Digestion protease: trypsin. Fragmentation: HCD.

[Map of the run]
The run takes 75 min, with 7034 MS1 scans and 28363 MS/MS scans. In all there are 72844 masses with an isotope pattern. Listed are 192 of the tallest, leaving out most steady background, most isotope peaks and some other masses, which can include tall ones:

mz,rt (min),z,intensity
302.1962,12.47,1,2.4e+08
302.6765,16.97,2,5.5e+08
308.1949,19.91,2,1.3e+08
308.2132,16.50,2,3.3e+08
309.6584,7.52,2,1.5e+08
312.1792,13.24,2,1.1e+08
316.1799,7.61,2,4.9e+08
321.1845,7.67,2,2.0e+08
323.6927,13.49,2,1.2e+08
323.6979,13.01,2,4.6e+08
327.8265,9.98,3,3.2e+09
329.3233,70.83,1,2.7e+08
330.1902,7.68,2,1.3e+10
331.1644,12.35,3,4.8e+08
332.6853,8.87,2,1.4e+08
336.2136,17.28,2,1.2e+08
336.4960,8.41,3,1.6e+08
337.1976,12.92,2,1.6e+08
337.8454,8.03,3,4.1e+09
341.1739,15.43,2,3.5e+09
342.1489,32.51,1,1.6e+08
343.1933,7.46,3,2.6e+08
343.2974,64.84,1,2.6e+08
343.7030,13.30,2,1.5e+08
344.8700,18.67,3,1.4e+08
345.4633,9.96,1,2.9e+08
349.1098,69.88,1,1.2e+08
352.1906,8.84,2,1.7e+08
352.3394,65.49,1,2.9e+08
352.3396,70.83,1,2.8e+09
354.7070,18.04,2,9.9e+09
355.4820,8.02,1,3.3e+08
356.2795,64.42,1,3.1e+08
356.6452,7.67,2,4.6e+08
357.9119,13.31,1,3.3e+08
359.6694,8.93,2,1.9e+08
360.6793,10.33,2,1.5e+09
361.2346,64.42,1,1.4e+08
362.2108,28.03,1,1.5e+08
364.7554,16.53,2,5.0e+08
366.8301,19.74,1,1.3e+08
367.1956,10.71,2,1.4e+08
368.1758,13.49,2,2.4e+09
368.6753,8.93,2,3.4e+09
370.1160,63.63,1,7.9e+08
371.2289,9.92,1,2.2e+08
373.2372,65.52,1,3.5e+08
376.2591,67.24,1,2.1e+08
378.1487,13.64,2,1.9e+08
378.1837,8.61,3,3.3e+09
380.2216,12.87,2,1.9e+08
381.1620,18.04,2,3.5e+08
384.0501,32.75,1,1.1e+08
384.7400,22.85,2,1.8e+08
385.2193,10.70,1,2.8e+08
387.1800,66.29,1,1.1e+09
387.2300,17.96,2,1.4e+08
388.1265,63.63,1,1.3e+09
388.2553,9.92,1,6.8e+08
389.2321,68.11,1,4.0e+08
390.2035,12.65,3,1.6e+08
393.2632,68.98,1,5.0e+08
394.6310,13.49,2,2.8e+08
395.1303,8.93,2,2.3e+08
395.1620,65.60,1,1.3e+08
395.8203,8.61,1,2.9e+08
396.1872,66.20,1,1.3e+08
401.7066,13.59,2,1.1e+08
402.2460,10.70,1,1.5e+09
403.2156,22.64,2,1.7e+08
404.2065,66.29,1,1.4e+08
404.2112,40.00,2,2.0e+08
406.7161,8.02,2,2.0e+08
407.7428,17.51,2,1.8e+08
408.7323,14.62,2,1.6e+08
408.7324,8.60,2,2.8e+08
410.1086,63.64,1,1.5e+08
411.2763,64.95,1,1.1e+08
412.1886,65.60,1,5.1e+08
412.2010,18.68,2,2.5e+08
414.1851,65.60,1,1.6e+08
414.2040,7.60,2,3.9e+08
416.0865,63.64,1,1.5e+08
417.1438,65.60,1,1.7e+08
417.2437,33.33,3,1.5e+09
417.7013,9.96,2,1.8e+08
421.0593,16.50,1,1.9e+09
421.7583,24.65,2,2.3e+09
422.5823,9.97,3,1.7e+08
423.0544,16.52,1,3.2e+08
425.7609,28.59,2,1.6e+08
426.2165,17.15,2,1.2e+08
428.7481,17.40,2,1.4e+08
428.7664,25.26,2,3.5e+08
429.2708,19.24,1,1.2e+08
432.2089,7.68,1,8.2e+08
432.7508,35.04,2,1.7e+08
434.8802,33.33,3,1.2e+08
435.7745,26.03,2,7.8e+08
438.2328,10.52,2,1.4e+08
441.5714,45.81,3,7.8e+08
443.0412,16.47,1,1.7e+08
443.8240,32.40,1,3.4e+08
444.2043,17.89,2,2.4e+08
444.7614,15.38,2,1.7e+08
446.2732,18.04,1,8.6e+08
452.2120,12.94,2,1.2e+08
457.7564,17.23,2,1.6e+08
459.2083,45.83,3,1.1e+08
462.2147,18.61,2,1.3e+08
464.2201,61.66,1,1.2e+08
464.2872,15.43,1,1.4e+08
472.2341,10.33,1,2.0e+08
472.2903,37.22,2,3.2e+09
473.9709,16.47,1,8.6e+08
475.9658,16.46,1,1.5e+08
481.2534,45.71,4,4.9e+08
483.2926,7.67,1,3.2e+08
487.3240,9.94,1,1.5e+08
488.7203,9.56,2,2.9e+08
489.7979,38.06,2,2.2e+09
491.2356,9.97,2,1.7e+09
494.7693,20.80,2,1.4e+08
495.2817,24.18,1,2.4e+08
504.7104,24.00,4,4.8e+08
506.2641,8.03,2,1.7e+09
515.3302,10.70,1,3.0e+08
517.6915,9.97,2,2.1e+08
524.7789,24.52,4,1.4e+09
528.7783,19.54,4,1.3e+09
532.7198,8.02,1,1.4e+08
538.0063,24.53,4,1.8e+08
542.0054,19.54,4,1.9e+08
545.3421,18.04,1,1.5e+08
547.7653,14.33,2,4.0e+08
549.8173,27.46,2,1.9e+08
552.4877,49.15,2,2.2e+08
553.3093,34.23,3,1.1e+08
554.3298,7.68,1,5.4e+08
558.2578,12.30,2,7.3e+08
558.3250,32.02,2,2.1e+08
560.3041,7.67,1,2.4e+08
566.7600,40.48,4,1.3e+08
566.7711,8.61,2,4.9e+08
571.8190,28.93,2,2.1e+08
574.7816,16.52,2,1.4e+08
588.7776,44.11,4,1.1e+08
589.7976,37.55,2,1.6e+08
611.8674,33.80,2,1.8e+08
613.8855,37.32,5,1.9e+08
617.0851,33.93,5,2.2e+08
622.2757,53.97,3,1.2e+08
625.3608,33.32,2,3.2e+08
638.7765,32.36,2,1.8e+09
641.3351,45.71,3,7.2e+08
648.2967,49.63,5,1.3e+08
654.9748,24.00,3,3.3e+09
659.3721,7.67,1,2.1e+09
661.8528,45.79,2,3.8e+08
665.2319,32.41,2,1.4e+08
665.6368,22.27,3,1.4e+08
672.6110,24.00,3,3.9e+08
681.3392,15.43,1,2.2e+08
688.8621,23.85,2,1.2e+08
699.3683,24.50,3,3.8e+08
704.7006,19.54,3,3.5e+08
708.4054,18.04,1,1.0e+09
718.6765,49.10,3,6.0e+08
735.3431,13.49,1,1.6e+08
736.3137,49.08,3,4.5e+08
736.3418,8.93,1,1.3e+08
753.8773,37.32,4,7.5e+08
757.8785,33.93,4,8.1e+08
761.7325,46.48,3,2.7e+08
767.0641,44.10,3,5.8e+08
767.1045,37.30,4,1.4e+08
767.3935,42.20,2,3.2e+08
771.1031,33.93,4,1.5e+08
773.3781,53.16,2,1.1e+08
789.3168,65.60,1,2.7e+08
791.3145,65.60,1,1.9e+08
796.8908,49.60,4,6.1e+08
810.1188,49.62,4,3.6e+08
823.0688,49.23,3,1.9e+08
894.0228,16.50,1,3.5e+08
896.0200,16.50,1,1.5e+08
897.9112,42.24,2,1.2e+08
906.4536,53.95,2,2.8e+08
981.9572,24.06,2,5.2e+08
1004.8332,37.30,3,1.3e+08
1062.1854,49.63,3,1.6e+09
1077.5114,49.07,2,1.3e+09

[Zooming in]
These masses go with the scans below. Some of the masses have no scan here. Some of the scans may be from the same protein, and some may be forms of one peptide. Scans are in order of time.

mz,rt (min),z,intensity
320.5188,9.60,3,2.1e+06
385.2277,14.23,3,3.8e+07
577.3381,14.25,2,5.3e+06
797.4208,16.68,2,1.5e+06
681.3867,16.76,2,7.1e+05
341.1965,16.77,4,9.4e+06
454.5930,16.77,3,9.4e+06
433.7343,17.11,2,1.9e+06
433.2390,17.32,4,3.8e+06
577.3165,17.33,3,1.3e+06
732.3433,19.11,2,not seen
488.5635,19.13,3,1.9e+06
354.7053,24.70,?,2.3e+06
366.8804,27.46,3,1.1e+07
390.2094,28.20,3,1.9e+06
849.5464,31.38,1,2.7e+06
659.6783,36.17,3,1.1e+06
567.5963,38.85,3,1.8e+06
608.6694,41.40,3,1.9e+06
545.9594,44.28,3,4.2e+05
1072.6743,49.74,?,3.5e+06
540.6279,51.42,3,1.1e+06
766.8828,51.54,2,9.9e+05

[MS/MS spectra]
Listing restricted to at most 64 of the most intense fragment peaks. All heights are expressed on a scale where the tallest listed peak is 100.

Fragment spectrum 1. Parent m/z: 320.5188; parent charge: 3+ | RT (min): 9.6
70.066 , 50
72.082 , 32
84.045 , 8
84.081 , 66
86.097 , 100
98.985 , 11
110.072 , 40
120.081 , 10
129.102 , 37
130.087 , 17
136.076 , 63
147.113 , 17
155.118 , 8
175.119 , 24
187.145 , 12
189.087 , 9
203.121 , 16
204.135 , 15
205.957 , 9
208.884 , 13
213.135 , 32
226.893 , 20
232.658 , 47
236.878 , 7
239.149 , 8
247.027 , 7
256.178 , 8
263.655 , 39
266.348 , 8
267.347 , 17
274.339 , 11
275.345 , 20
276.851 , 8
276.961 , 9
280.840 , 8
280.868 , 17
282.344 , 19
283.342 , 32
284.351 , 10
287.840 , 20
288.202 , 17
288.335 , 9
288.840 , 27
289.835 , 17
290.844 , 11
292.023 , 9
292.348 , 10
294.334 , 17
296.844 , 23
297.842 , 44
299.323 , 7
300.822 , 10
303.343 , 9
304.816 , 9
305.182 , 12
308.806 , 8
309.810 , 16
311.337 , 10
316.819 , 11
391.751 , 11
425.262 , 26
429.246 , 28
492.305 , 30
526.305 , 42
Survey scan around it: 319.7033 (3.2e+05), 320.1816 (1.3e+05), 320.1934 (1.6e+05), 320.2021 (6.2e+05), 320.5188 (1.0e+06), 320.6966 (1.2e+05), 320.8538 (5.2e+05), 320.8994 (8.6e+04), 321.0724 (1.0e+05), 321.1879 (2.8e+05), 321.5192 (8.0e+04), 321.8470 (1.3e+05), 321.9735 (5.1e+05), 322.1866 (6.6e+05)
Top candidate: VRVHYTGK
Match confidence: 0.99
Peak assignments: imm K-17 84.081, imm Y 136.076, imm H 110.072, y1-18 129.102, imm V 72.082, b4 492.305, y1 147.113, y1-17 130.087, y2 204.135, y3 305.182, b2-17^2 120.081, b2 256.178, b2-17 239.149

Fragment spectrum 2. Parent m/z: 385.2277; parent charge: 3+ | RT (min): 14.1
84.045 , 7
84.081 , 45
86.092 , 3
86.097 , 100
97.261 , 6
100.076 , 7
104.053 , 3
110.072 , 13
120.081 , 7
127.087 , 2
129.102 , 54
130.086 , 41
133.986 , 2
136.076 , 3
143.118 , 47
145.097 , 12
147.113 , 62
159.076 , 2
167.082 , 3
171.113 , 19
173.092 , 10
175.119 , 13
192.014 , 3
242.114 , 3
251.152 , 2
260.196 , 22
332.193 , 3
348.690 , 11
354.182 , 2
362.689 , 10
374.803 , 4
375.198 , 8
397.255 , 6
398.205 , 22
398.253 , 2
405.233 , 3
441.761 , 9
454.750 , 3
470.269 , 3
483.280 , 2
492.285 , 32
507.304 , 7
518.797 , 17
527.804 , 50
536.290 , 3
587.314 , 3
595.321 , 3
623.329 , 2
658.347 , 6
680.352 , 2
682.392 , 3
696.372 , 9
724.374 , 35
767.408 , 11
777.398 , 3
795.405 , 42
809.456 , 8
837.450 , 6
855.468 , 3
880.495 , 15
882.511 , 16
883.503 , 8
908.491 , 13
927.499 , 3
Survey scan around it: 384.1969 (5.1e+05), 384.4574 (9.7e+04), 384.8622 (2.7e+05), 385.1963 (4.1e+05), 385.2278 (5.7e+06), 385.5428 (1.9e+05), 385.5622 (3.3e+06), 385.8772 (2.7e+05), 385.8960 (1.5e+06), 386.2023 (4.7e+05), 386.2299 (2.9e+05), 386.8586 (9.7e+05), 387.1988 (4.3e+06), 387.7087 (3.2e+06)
Top candidate: VATSLREHIK
Match confidence: 0.99
Peak assignments: imm L/I 86.097, y1 147.113, y1-18 129.102, y9^2 527.804, a2 143.118, imm K-17 84.081, y1-17 130.086, y8^2 492.285, y2 260.196, b2 171.113, y9-18^2 518.797, y7 882.511, imm H 110.072, int(AT-28) 145.097, int(AT) 173.092, y7^2 441.761, imm E-18 84.045, y3 397.255, y5 682.392, int(LREH) 536.290, int(HI) 251.152, y8-18^2 483.280

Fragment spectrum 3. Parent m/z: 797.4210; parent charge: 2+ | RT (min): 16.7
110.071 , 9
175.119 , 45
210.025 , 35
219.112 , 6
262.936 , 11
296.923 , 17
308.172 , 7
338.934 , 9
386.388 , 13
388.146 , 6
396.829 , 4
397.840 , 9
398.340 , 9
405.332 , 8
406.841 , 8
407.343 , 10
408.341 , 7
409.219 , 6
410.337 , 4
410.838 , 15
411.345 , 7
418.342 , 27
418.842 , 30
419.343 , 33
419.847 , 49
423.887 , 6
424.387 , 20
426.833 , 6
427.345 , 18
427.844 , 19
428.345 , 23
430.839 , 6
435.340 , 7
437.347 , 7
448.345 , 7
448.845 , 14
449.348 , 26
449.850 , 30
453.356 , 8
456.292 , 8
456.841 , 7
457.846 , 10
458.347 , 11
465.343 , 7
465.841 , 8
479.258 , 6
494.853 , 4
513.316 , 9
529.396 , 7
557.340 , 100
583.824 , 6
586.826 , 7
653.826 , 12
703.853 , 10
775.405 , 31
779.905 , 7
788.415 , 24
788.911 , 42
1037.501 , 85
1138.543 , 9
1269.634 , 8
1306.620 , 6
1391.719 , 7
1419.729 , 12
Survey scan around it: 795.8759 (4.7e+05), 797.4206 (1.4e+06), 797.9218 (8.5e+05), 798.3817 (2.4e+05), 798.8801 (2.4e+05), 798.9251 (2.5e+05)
Top candidate: unidentified

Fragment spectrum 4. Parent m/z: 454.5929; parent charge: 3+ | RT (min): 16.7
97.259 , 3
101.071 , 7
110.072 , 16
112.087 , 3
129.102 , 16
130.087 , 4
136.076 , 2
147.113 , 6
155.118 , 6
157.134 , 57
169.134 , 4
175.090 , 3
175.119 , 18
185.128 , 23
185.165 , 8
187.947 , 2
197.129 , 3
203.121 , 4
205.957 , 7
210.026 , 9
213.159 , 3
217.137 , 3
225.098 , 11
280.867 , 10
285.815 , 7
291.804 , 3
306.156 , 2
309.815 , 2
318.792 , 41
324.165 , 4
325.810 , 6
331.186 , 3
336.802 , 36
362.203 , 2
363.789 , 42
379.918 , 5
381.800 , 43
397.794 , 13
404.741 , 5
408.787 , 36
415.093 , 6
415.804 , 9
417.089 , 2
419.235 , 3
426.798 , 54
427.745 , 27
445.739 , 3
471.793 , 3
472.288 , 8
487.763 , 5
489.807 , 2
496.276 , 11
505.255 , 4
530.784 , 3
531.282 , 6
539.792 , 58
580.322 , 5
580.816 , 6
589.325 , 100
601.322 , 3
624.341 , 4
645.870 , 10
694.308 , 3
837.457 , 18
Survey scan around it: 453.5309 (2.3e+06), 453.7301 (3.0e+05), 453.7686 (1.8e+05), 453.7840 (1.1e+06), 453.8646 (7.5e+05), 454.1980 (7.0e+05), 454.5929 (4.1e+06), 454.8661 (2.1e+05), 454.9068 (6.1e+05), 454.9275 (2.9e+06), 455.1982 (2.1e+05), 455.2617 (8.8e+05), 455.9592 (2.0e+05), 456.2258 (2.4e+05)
Top candidate: ALVSHPREPLSR
Match confidence: 0.99
Peak assignments: y10^2 589.325, y9^2 539.792, a2 157.134, y7^2 427.745, b2 185.128, y7-17 837.457, y1 175.119, imm H 110.072, int(SH) 225.098, y8^2 496.276, y11^2 645.870, y4 472.288, int(LV-28) 185.165, y10-17^2 580.816, y9-17^2 531.282, y8-17^2 487.763, y10-18^2 580.322, int(VSH) 324.165, y7-17^2 419.235, y9-18^2 530.784, imm R-17 112.087, int(LV) 213.159, int(VSH-18) 306.156

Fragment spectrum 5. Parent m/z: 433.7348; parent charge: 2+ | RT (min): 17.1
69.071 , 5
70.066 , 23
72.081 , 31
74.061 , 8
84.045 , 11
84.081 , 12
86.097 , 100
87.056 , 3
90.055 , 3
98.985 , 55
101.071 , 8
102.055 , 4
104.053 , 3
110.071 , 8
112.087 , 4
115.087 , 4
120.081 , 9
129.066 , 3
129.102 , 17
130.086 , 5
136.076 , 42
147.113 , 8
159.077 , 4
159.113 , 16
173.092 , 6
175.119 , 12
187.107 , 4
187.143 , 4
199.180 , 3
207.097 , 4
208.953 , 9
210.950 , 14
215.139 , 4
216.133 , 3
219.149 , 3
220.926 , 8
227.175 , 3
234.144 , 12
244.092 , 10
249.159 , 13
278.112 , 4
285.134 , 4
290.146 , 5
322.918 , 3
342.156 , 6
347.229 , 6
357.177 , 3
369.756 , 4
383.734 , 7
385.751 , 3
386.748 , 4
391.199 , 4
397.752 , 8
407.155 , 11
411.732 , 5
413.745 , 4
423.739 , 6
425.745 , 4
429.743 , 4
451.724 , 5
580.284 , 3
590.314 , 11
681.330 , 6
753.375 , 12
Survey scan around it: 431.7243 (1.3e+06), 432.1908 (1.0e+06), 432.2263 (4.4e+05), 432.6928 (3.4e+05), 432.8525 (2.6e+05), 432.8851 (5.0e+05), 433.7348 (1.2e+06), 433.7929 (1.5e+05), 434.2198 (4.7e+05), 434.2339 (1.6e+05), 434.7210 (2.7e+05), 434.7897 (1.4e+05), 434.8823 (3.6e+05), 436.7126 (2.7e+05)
Top candidate: IYNEISK
Match confidence: 0.99
Peak assignments: imm L/I 86.097, imm Y 136.076, y1-18 129.102, a2 249.159, y2 234.144, imm K-17 84.081, y6 753.375, y5 590.314, imm E-18 84.045, int(YNE) 407.155, y1 147.113, y3 347.229, y1-17 130.086, b3 391.199, imm E 102.055, int(NEI) 357.177, imm N 87.056, y2-18 216.133

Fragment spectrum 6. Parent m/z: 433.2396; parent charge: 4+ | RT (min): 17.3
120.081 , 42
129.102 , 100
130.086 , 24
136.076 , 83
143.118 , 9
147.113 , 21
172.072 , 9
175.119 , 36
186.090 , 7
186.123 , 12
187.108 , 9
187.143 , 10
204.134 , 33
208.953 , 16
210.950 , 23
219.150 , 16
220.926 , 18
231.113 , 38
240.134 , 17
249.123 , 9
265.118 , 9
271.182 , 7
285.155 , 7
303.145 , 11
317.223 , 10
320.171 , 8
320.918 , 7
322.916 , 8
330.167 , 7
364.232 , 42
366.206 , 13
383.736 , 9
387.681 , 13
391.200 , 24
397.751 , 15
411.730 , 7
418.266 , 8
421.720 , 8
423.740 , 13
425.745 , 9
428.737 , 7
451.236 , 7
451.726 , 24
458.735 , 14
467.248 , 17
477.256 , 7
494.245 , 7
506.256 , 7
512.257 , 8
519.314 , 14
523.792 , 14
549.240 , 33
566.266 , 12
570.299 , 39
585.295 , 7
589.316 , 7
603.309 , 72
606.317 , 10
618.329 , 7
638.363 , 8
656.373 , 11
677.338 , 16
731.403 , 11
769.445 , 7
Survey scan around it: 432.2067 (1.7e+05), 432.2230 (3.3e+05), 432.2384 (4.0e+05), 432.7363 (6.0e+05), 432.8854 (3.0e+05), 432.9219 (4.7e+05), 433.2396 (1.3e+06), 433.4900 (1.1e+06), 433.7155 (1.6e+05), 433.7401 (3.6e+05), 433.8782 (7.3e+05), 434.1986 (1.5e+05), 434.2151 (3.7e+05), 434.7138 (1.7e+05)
Top candidate: YRNDKNGIIHTTIGK
Match confidence: 0.99
Peak assignments: y1-18 129.102, imm Y 136.076, int(IIH) 364.232, y2 204.134, b4 549.240, y1-17 130.086, y1 147.113, b5 677.338, y5 519.314, b6-17^2 387.681, y2-18 186.123, y6 656.373, b2-17 303.145, b10^2 606.317, y3 317.223, y2-17 187.108, y4 418.266, b2 320.171, y6-18 638.363, p-18^4 428.737, b5-18^2 330.167, int(NGI) 285.155

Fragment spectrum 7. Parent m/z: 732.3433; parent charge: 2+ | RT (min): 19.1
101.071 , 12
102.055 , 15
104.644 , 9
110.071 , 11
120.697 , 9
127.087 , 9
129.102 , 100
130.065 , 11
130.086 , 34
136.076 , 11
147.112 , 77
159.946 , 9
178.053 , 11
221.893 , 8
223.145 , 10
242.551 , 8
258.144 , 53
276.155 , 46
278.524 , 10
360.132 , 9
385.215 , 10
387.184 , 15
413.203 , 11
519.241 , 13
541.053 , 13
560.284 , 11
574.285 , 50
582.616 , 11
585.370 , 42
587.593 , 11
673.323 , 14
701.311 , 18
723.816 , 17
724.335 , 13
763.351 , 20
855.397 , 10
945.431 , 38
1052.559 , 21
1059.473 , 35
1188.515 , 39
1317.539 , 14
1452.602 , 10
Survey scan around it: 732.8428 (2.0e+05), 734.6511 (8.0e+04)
Top candidate: SNDVREPFNEEK
Match confidence: 0.99
Peak assignments: y1-18 129.102, y1 147.112, y2-18 258.144, y9^2 574.285, y2 276.155, b10 1188.515, b8 945.431, b9 1059.473, y1-17 130.086, y6 763.351, b6 701.311, p-17^2 723.816, imm E 102.055, y3-18 387.184, a6 673.323, b11 1317.539, y4 519.241, int(VRE) 385.215

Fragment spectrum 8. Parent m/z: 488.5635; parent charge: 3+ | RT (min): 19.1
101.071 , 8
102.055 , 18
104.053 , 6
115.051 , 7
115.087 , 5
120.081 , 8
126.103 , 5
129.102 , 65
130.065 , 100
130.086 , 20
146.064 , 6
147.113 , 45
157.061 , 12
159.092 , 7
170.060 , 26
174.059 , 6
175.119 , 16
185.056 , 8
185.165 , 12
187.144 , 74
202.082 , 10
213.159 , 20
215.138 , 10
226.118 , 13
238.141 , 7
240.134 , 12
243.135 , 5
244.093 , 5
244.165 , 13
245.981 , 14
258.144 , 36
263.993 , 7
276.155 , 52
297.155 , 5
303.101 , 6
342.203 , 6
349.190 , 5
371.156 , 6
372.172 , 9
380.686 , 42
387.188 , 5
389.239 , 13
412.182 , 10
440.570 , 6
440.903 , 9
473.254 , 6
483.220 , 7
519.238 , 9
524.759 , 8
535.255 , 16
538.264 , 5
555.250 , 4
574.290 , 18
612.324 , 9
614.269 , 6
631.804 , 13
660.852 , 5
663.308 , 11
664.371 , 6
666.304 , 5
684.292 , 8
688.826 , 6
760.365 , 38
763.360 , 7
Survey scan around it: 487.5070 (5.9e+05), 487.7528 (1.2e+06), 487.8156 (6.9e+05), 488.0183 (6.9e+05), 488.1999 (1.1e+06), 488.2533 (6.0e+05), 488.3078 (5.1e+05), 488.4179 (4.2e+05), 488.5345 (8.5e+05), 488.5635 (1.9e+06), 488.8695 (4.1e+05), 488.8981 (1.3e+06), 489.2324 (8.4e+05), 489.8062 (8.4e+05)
The same neutral mass as scan 7, in a different charge state and at about the same time. The peaks in common include that scan's y1, y2, y4, y6 and y9^2.
Top candidate: SNDVREPFNEEK
Match confidence: 0.99
Peak assignments: y1-18 129.102, y2 276.155, y1 147.113, y2-18 258.144, y1-17 130.086, y9^2 574.290, imm E 102.055, y10^2 631.804, b2 202.082, y4 519.238, y8^2 524.759, imm F 120.081, b6-17 684.292, b2-17 185.056, y6 763.360, y11^2 688.826, y5 666.304, y3-18 387.188, b5-17 555.250

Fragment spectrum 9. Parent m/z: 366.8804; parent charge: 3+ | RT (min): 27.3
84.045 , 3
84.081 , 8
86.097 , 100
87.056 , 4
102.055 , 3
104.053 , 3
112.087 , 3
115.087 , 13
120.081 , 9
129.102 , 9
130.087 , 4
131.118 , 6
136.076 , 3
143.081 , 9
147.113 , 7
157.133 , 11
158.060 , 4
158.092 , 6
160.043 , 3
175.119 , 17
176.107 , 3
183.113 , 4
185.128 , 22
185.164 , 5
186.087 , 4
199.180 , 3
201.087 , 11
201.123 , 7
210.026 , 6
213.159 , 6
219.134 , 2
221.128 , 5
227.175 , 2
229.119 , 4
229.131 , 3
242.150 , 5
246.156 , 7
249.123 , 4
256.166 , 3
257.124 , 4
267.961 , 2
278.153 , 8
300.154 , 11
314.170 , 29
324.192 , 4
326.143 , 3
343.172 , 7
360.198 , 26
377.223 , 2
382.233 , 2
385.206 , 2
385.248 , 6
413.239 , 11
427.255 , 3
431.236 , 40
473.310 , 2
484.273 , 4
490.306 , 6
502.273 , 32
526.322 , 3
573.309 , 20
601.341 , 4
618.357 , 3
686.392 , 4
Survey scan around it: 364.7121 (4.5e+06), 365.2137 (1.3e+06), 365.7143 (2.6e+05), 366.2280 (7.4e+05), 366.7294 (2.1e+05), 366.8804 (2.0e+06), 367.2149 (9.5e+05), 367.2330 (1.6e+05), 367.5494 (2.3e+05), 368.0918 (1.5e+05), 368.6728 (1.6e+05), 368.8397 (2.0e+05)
Top candidate: none found

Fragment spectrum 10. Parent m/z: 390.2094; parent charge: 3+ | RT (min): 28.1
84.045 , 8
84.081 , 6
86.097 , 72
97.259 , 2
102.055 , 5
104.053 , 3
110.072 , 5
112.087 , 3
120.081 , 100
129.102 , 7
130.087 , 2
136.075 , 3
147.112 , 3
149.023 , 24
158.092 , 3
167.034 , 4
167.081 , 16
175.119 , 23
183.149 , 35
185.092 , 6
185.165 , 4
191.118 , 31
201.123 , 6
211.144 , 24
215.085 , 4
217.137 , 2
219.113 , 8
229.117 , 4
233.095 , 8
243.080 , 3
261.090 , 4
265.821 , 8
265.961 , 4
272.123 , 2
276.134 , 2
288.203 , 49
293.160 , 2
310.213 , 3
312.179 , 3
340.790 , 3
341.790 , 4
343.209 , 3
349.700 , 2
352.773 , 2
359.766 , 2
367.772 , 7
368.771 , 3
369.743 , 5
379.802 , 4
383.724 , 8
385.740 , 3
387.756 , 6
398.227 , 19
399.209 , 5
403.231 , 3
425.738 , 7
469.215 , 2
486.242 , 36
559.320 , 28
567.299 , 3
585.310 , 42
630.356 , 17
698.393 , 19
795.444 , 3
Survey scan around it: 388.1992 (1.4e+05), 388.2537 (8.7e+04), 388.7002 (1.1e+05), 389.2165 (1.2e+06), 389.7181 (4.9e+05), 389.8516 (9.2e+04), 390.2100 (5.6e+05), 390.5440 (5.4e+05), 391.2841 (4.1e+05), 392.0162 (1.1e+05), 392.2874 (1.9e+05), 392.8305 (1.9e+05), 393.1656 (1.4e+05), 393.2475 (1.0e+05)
Top candidate: EMLPLVSSHR
Match confidence: 0.99
Peak assignments: imm L/I 86.097, y5 585.310, y4 486.242, y1 175.119, y6 698.393, y7^2 398.227, imm E-18 84.045, y7^3 265.821, a2 233.095, imm H 110.072, y3 399.209, a1 102.055, b2 261.090, y7 795.444, b2-18 243.080, int(PLV) 310.213, y1-17 158.092, imm M 104.053, imm R-17 112.087, y2 312.179, y5-18 567.299, y4-17 469.215, y5^2 293.160, y6^2 349.700
Probable second peptide in the scan: FAGVDIR/2 at m/z 389.22, with b2 219.113, b3 276.134, y2 288.203, y3 403.231, y5 559.320, y6 630.356

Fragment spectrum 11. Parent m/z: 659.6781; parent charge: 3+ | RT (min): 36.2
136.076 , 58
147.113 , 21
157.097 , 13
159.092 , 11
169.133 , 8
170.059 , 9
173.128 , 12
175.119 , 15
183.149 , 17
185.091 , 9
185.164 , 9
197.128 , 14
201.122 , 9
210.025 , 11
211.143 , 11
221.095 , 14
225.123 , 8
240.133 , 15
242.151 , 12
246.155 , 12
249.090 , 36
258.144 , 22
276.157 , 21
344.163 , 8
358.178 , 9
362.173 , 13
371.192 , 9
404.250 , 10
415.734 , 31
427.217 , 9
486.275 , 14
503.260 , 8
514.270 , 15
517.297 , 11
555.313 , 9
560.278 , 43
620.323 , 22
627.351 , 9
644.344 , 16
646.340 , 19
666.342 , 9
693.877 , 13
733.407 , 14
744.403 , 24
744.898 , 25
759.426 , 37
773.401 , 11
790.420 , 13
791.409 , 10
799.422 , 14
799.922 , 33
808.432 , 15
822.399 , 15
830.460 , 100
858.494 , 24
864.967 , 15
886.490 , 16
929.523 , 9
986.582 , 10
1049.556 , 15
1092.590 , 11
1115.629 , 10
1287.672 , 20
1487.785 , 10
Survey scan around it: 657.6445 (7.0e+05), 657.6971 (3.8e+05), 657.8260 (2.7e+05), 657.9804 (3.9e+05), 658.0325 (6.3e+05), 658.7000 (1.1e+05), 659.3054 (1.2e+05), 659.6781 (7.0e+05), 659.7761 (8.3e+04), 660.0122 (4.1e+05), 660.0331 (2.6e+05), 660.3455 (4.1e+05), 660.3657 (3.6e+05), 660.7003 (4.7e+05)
Top candidate: M(+15.99)TIQTVGDEKVLEQIEK
Match confidence: 0.99
Peak assignments: b10^2 560.278, y6 759.426, b2 249.090, y14-17^2 799.922, y13^2 13C 744.898, y7 858.494, y13^2 744.403, y2-18 258.144, y1 147.113, y2 276.157, y11 1287.672, y5 646.340, y11^2 644.344, y15^2 864.967, y14^2 808.432, y14-18^2 799.422, a2 221.095, b3 362.173, int(VG) 157.097, y12^2 693.877, int(TV-28) 173.128, int(IQ) 242.151, y4 517.297, y9 1115.629, y8 986.582, y13 1487.785, b2-64 185.091, b12^2 666.342, int(TV) 201.122, int(LEQ) 371.192, b3-18 344.163

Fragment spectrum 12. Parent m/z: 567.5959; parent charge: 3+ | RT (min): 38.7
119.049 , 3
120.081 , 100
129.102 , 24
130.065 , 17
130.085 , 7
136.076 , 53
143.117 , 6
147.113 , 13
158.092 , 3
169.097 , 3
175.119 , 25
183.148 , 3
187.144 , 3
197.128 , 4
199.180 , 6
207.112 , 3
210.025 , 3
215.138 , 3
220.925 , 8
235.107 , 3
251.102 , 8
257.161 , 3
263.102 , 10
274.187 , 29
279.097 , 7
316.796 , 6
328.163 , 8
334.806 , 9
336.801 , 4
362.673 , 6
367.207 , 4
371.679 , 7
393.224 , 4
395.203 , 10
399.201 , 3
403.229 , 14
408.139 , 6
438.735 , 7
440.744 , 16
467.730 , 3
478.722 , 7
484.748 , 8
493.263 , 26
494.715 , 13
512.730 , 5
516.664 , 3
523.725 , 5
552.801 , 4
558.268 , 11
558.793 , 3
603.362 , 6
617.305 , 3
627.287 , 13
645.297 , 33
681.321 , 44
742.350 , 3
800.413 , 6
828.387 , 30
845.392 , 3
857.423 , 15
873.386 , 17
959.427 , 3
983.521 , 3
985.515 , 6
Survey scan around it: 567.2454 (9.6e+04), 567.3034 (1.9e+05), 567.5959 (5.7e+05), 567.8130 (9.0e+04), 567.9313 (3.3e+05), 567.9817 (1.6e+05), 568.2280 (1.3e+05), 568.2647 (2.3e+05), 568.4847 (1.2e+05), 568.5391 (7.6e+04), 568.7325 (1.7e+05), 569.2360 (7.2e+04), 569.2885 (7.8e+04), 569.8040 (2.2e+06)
Top candidate: SGLHYSPM(+15.99)FDFEVR
Match confidence: 0.99
Peak assignments: imm F 120.081, imm Y 136.076, b6 645.297, y2 274.187, y1 175.119, y3 403.229, b6-18 627.287, b5 558.268, int(FD) 263.102, b4 395.203, int(YS) 251.102, b7^2 371.679, b7-18^2 362.673, a4 367.207, b7 742.350, int(FD-28) 235.107, a6 617.305, y2-17 257.161, y1-17 158.092, y7 959.427

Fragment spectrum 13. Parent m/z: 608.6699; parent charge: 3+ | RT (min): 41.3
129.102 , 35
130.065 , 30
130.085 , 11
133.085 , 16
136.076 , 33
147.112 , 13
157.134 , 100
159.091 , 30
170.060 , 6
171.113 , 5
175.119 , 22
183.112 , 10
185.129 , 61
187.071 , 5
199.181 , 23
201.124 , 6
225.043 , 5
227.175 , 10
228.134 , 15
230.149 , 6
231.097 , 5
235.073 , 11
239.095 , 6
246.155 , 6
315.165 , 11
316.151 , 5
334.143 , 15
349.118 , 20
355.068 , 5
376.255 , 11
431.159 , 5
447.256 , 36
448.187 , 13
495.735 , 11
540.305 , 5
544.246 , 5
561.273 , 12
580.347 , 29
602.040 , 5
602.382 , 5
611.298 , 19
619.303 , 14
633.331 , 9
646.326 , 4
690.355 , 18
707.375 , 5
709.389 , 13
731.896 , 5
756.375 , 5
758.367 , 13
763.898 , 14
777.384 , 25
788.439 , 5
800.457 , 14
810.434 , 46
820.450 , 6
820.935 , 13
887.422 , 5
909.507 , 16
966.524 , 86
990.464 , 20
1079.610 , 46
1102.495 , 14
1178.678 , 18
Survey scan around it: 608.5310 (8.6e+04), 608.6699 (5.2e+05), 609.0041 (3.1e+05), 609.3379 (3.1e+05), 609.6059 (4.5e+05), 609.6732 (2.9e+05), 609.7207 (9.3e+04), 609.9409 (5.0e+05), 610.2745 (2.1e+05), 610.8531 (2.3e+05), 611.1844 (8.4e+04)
Top candidate: ALLNSM(+15.99)VIGVTEGFTKK
Match confidence: 0.99
Peak assignments: a2 157.134, y9 966.524, b2 185.129, y7 810.434, y10 1079.610, y1-18 129.102, y5 580.347, int(LL-28) 199.181, int(NSM(+15.99)) 349.118, y11 1178.678, y8 909.507, int(SM(+15.99)V) 334.143, int(LN) 228.134, y14^2 763.898, int(NSM(+15.99)V) 448.187, y1 147.112, y6 709.389, y1-17 130.085, int(SM(+15.99)) 235.073, int(LNS) 315.165, y3 376.255, int(LL) 227.175, int(VT-18) 183.112, y15^2 820.450, int(VT) 201.124, int(TK) 230.149, y14-64^2 731.896, int(EG) 187.071, y15-64^2 788.439, y10^2 540.305, int(TE) 231.097, int(IG) 171.113, b6 646.326

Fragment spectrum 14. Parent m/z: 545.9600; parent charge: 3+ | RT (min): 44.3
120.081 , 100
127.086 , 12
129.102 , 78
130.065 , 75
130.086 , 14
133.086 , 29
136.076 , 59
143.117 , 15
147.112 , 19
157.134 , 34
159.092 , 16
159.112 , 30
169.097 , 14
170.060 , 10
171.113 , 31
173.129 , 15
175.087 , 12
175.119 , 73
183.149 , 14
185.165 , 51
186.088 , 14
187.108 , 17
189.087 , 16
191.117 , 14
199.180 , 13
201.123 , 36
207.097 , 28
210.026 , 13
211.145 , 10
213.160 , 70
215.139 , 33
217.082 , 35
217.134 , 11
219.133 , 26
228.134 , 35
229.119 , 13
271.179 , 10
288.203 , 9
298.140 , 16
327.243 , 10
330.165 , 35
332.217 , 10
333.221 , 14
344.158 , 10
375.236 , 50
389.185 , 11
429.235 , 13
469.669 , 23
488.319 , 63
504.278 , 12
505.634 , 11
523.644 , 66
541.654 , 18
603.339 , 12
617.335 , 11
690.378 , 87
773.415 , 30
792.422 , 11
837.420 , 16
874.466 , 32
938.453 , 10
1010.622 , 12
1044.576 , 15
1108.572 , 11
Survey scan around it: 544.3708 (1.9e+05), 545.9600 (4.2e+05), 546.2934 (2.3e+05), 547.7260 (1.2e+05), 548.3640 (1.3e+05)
Top candidate: VSELVGLTM(+15.99)SDISLR
Match confidence: 0.99
Peak assignments: y6 690.378, y1 175.119, y4 488.319, y3 375.236, int(SEL) 330.165, y8-64 874.466, y7-64 773.415, a2 159.112, b2 187.108, b3-18 298.140, y7 837.420, y10-64 1044.576, b2-18 169.097, b4 429.235, y10 1108.572, y2-17 271.179, y8 938.453, y2 288.203

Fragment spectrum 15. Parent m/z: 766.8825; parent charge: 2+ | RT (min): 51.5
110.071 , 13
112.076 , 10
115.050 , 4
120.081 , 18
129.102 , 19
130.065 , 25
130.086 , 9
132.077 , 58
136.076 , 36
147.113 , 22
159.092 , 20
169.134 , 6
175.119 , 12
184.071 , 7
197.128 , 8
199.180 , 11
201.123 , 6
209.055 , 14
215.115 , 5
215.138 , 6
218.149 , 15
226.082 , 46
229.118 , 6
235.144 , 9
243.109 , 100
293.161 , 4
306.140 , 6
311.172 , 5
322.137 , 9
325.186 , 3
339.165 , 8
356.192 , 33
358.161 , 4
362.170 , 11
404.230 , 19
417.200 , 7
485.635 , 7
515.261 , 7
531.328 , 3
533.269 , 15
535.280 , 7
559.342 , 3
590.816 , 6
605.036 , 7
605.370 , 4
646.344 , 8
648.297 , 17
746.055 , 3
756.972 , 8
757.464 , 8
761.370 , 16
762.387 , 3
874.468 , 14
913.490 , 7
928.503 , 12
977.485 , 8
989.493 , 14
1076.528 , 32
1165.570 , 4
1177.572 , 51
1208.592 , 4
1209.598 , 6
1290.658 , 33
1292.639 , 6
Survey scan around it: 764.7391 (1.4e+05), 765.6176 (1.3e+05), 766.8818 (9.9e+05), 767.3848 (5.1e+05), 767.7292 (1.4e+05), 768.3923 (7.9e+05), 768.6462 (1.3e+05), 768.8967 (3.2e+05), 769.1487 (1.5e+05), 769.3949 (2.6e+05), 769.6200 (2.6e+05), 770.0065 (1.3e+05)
Top candidate: NQLTSDLLDAWEK
Match confidence: 0.99
Peak assignments: b2 243.109, y10 1177.572, b2-17 226.082, b3 356.192, y11 1290.658, y9 1076.528, y1 147.113, imm W 159.092, y1-18 129.102, y5 648.297, y4 533.269, y7 874.468, y8 989.493, y1-17 130.086, int(LT-18) 197.128, b3-17 339.165, int(LTSD) 417.200, y4-18 515.261, int(DL-28) 201.123, int(LT) 215.138, int(DL) 229.118, a2 215.115

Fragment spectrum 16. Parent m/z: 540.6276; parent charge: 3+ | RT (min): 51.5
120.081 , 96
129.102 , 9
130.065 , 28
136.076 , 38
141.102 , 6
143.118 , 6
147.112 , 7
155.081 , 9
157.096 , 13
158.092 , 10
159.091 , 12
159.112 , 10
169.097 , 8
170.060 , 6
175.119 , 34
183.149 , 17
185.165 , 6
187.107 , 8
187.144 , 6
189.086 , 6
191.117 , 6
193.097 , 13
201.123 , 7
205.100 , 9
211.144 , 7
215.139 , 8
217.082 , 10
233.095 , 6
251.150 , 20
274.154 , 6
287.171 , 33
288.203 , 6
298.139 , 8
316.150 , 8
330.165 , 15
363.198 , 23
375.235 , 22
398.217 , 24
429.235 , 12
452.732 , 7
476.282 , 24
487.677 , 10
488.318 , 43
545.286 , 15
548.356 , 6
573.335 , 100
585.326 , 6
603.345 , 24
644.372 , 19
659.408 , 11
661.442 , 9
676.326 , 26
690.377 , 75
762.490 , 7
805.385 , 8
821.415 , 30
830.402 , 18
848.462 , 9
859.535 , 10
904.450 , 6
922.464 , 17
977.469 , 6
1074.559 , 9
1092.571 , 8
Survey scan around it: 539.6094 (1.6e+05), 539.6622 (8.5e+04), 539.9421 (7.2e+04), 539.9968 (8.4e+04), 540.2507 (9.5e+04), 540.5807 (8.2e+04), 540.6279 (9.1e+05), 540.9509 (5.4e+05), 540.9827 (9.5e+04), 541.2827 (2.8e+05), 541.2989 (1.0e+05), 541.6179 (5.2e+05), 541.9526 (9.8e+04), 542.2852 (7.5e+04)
Relative to scan 14, the neutral mass is about 16.00 Da lighter. Recurring here: scan 14's b2, b4, y1, y2, y3, y4 and y6. Shifted by that mass: scan 14's y7 to 821.415, y8 to 922.464, y10 to 1092.571.
Top candidate: VSELVGLTMSDISLR
Match confidence: 0.99
Peak assignments: y6 690.377, y4 488.318, y1 175.119, y7 821.415, y5 603.345, y3 375.235, y8 922.464, int(SEL) 330.165, b4 429.235, y1-17 158.092, a2 159.112, y10-18 1074.559, b3 316.150, b3-18 298.139, b2 187.107, y10 1092.571, b2-18 169.097, y8-18^2 452.732, y2 288.203, b6 585.326, y8-18 904.450

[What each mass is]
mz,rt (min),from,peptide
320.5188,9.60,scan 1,VRVHYTGK
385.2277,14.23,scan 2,VATSLREHIK
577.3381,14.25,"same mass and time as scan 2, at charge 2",VATSLREHIK
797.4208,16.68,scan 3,unknown
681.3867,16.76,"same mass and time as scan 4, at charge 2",ALVSHPREPLSR
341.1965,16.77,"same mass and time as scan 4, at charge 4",ALVSHPREPLSR
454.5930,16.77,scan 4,ALVSHPREPLSR
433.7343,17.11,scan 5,IYNEISK
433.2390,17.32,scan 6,YRNDKNGIIHTTIGK
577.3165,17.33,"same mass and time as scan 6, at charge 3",YRNDKNGIIHTTIGK
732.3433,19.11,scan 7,SNDVREPFNEEK
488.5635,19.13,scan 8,SNDVREPFNEEK
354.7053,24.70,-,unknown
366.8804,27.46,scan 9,unknown
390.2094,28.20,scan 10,EMLPLVSSHR
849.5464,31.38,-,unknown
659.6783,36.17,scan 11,M(+15.99)TIQTVGDEKVLEQIEK
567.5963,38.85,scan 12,SGLHYSPM(+15.99)FDFEVR
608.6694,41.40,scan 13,ALLNSM(+15.99)VIGVTEGFTKK
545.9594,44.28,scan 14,VSELVGLTM(+15.99)SDISLR
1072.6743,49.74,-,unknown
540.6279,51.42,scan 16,VSELVGLTMSDISLR
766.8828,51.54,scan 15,NQLTSDLLDAWEK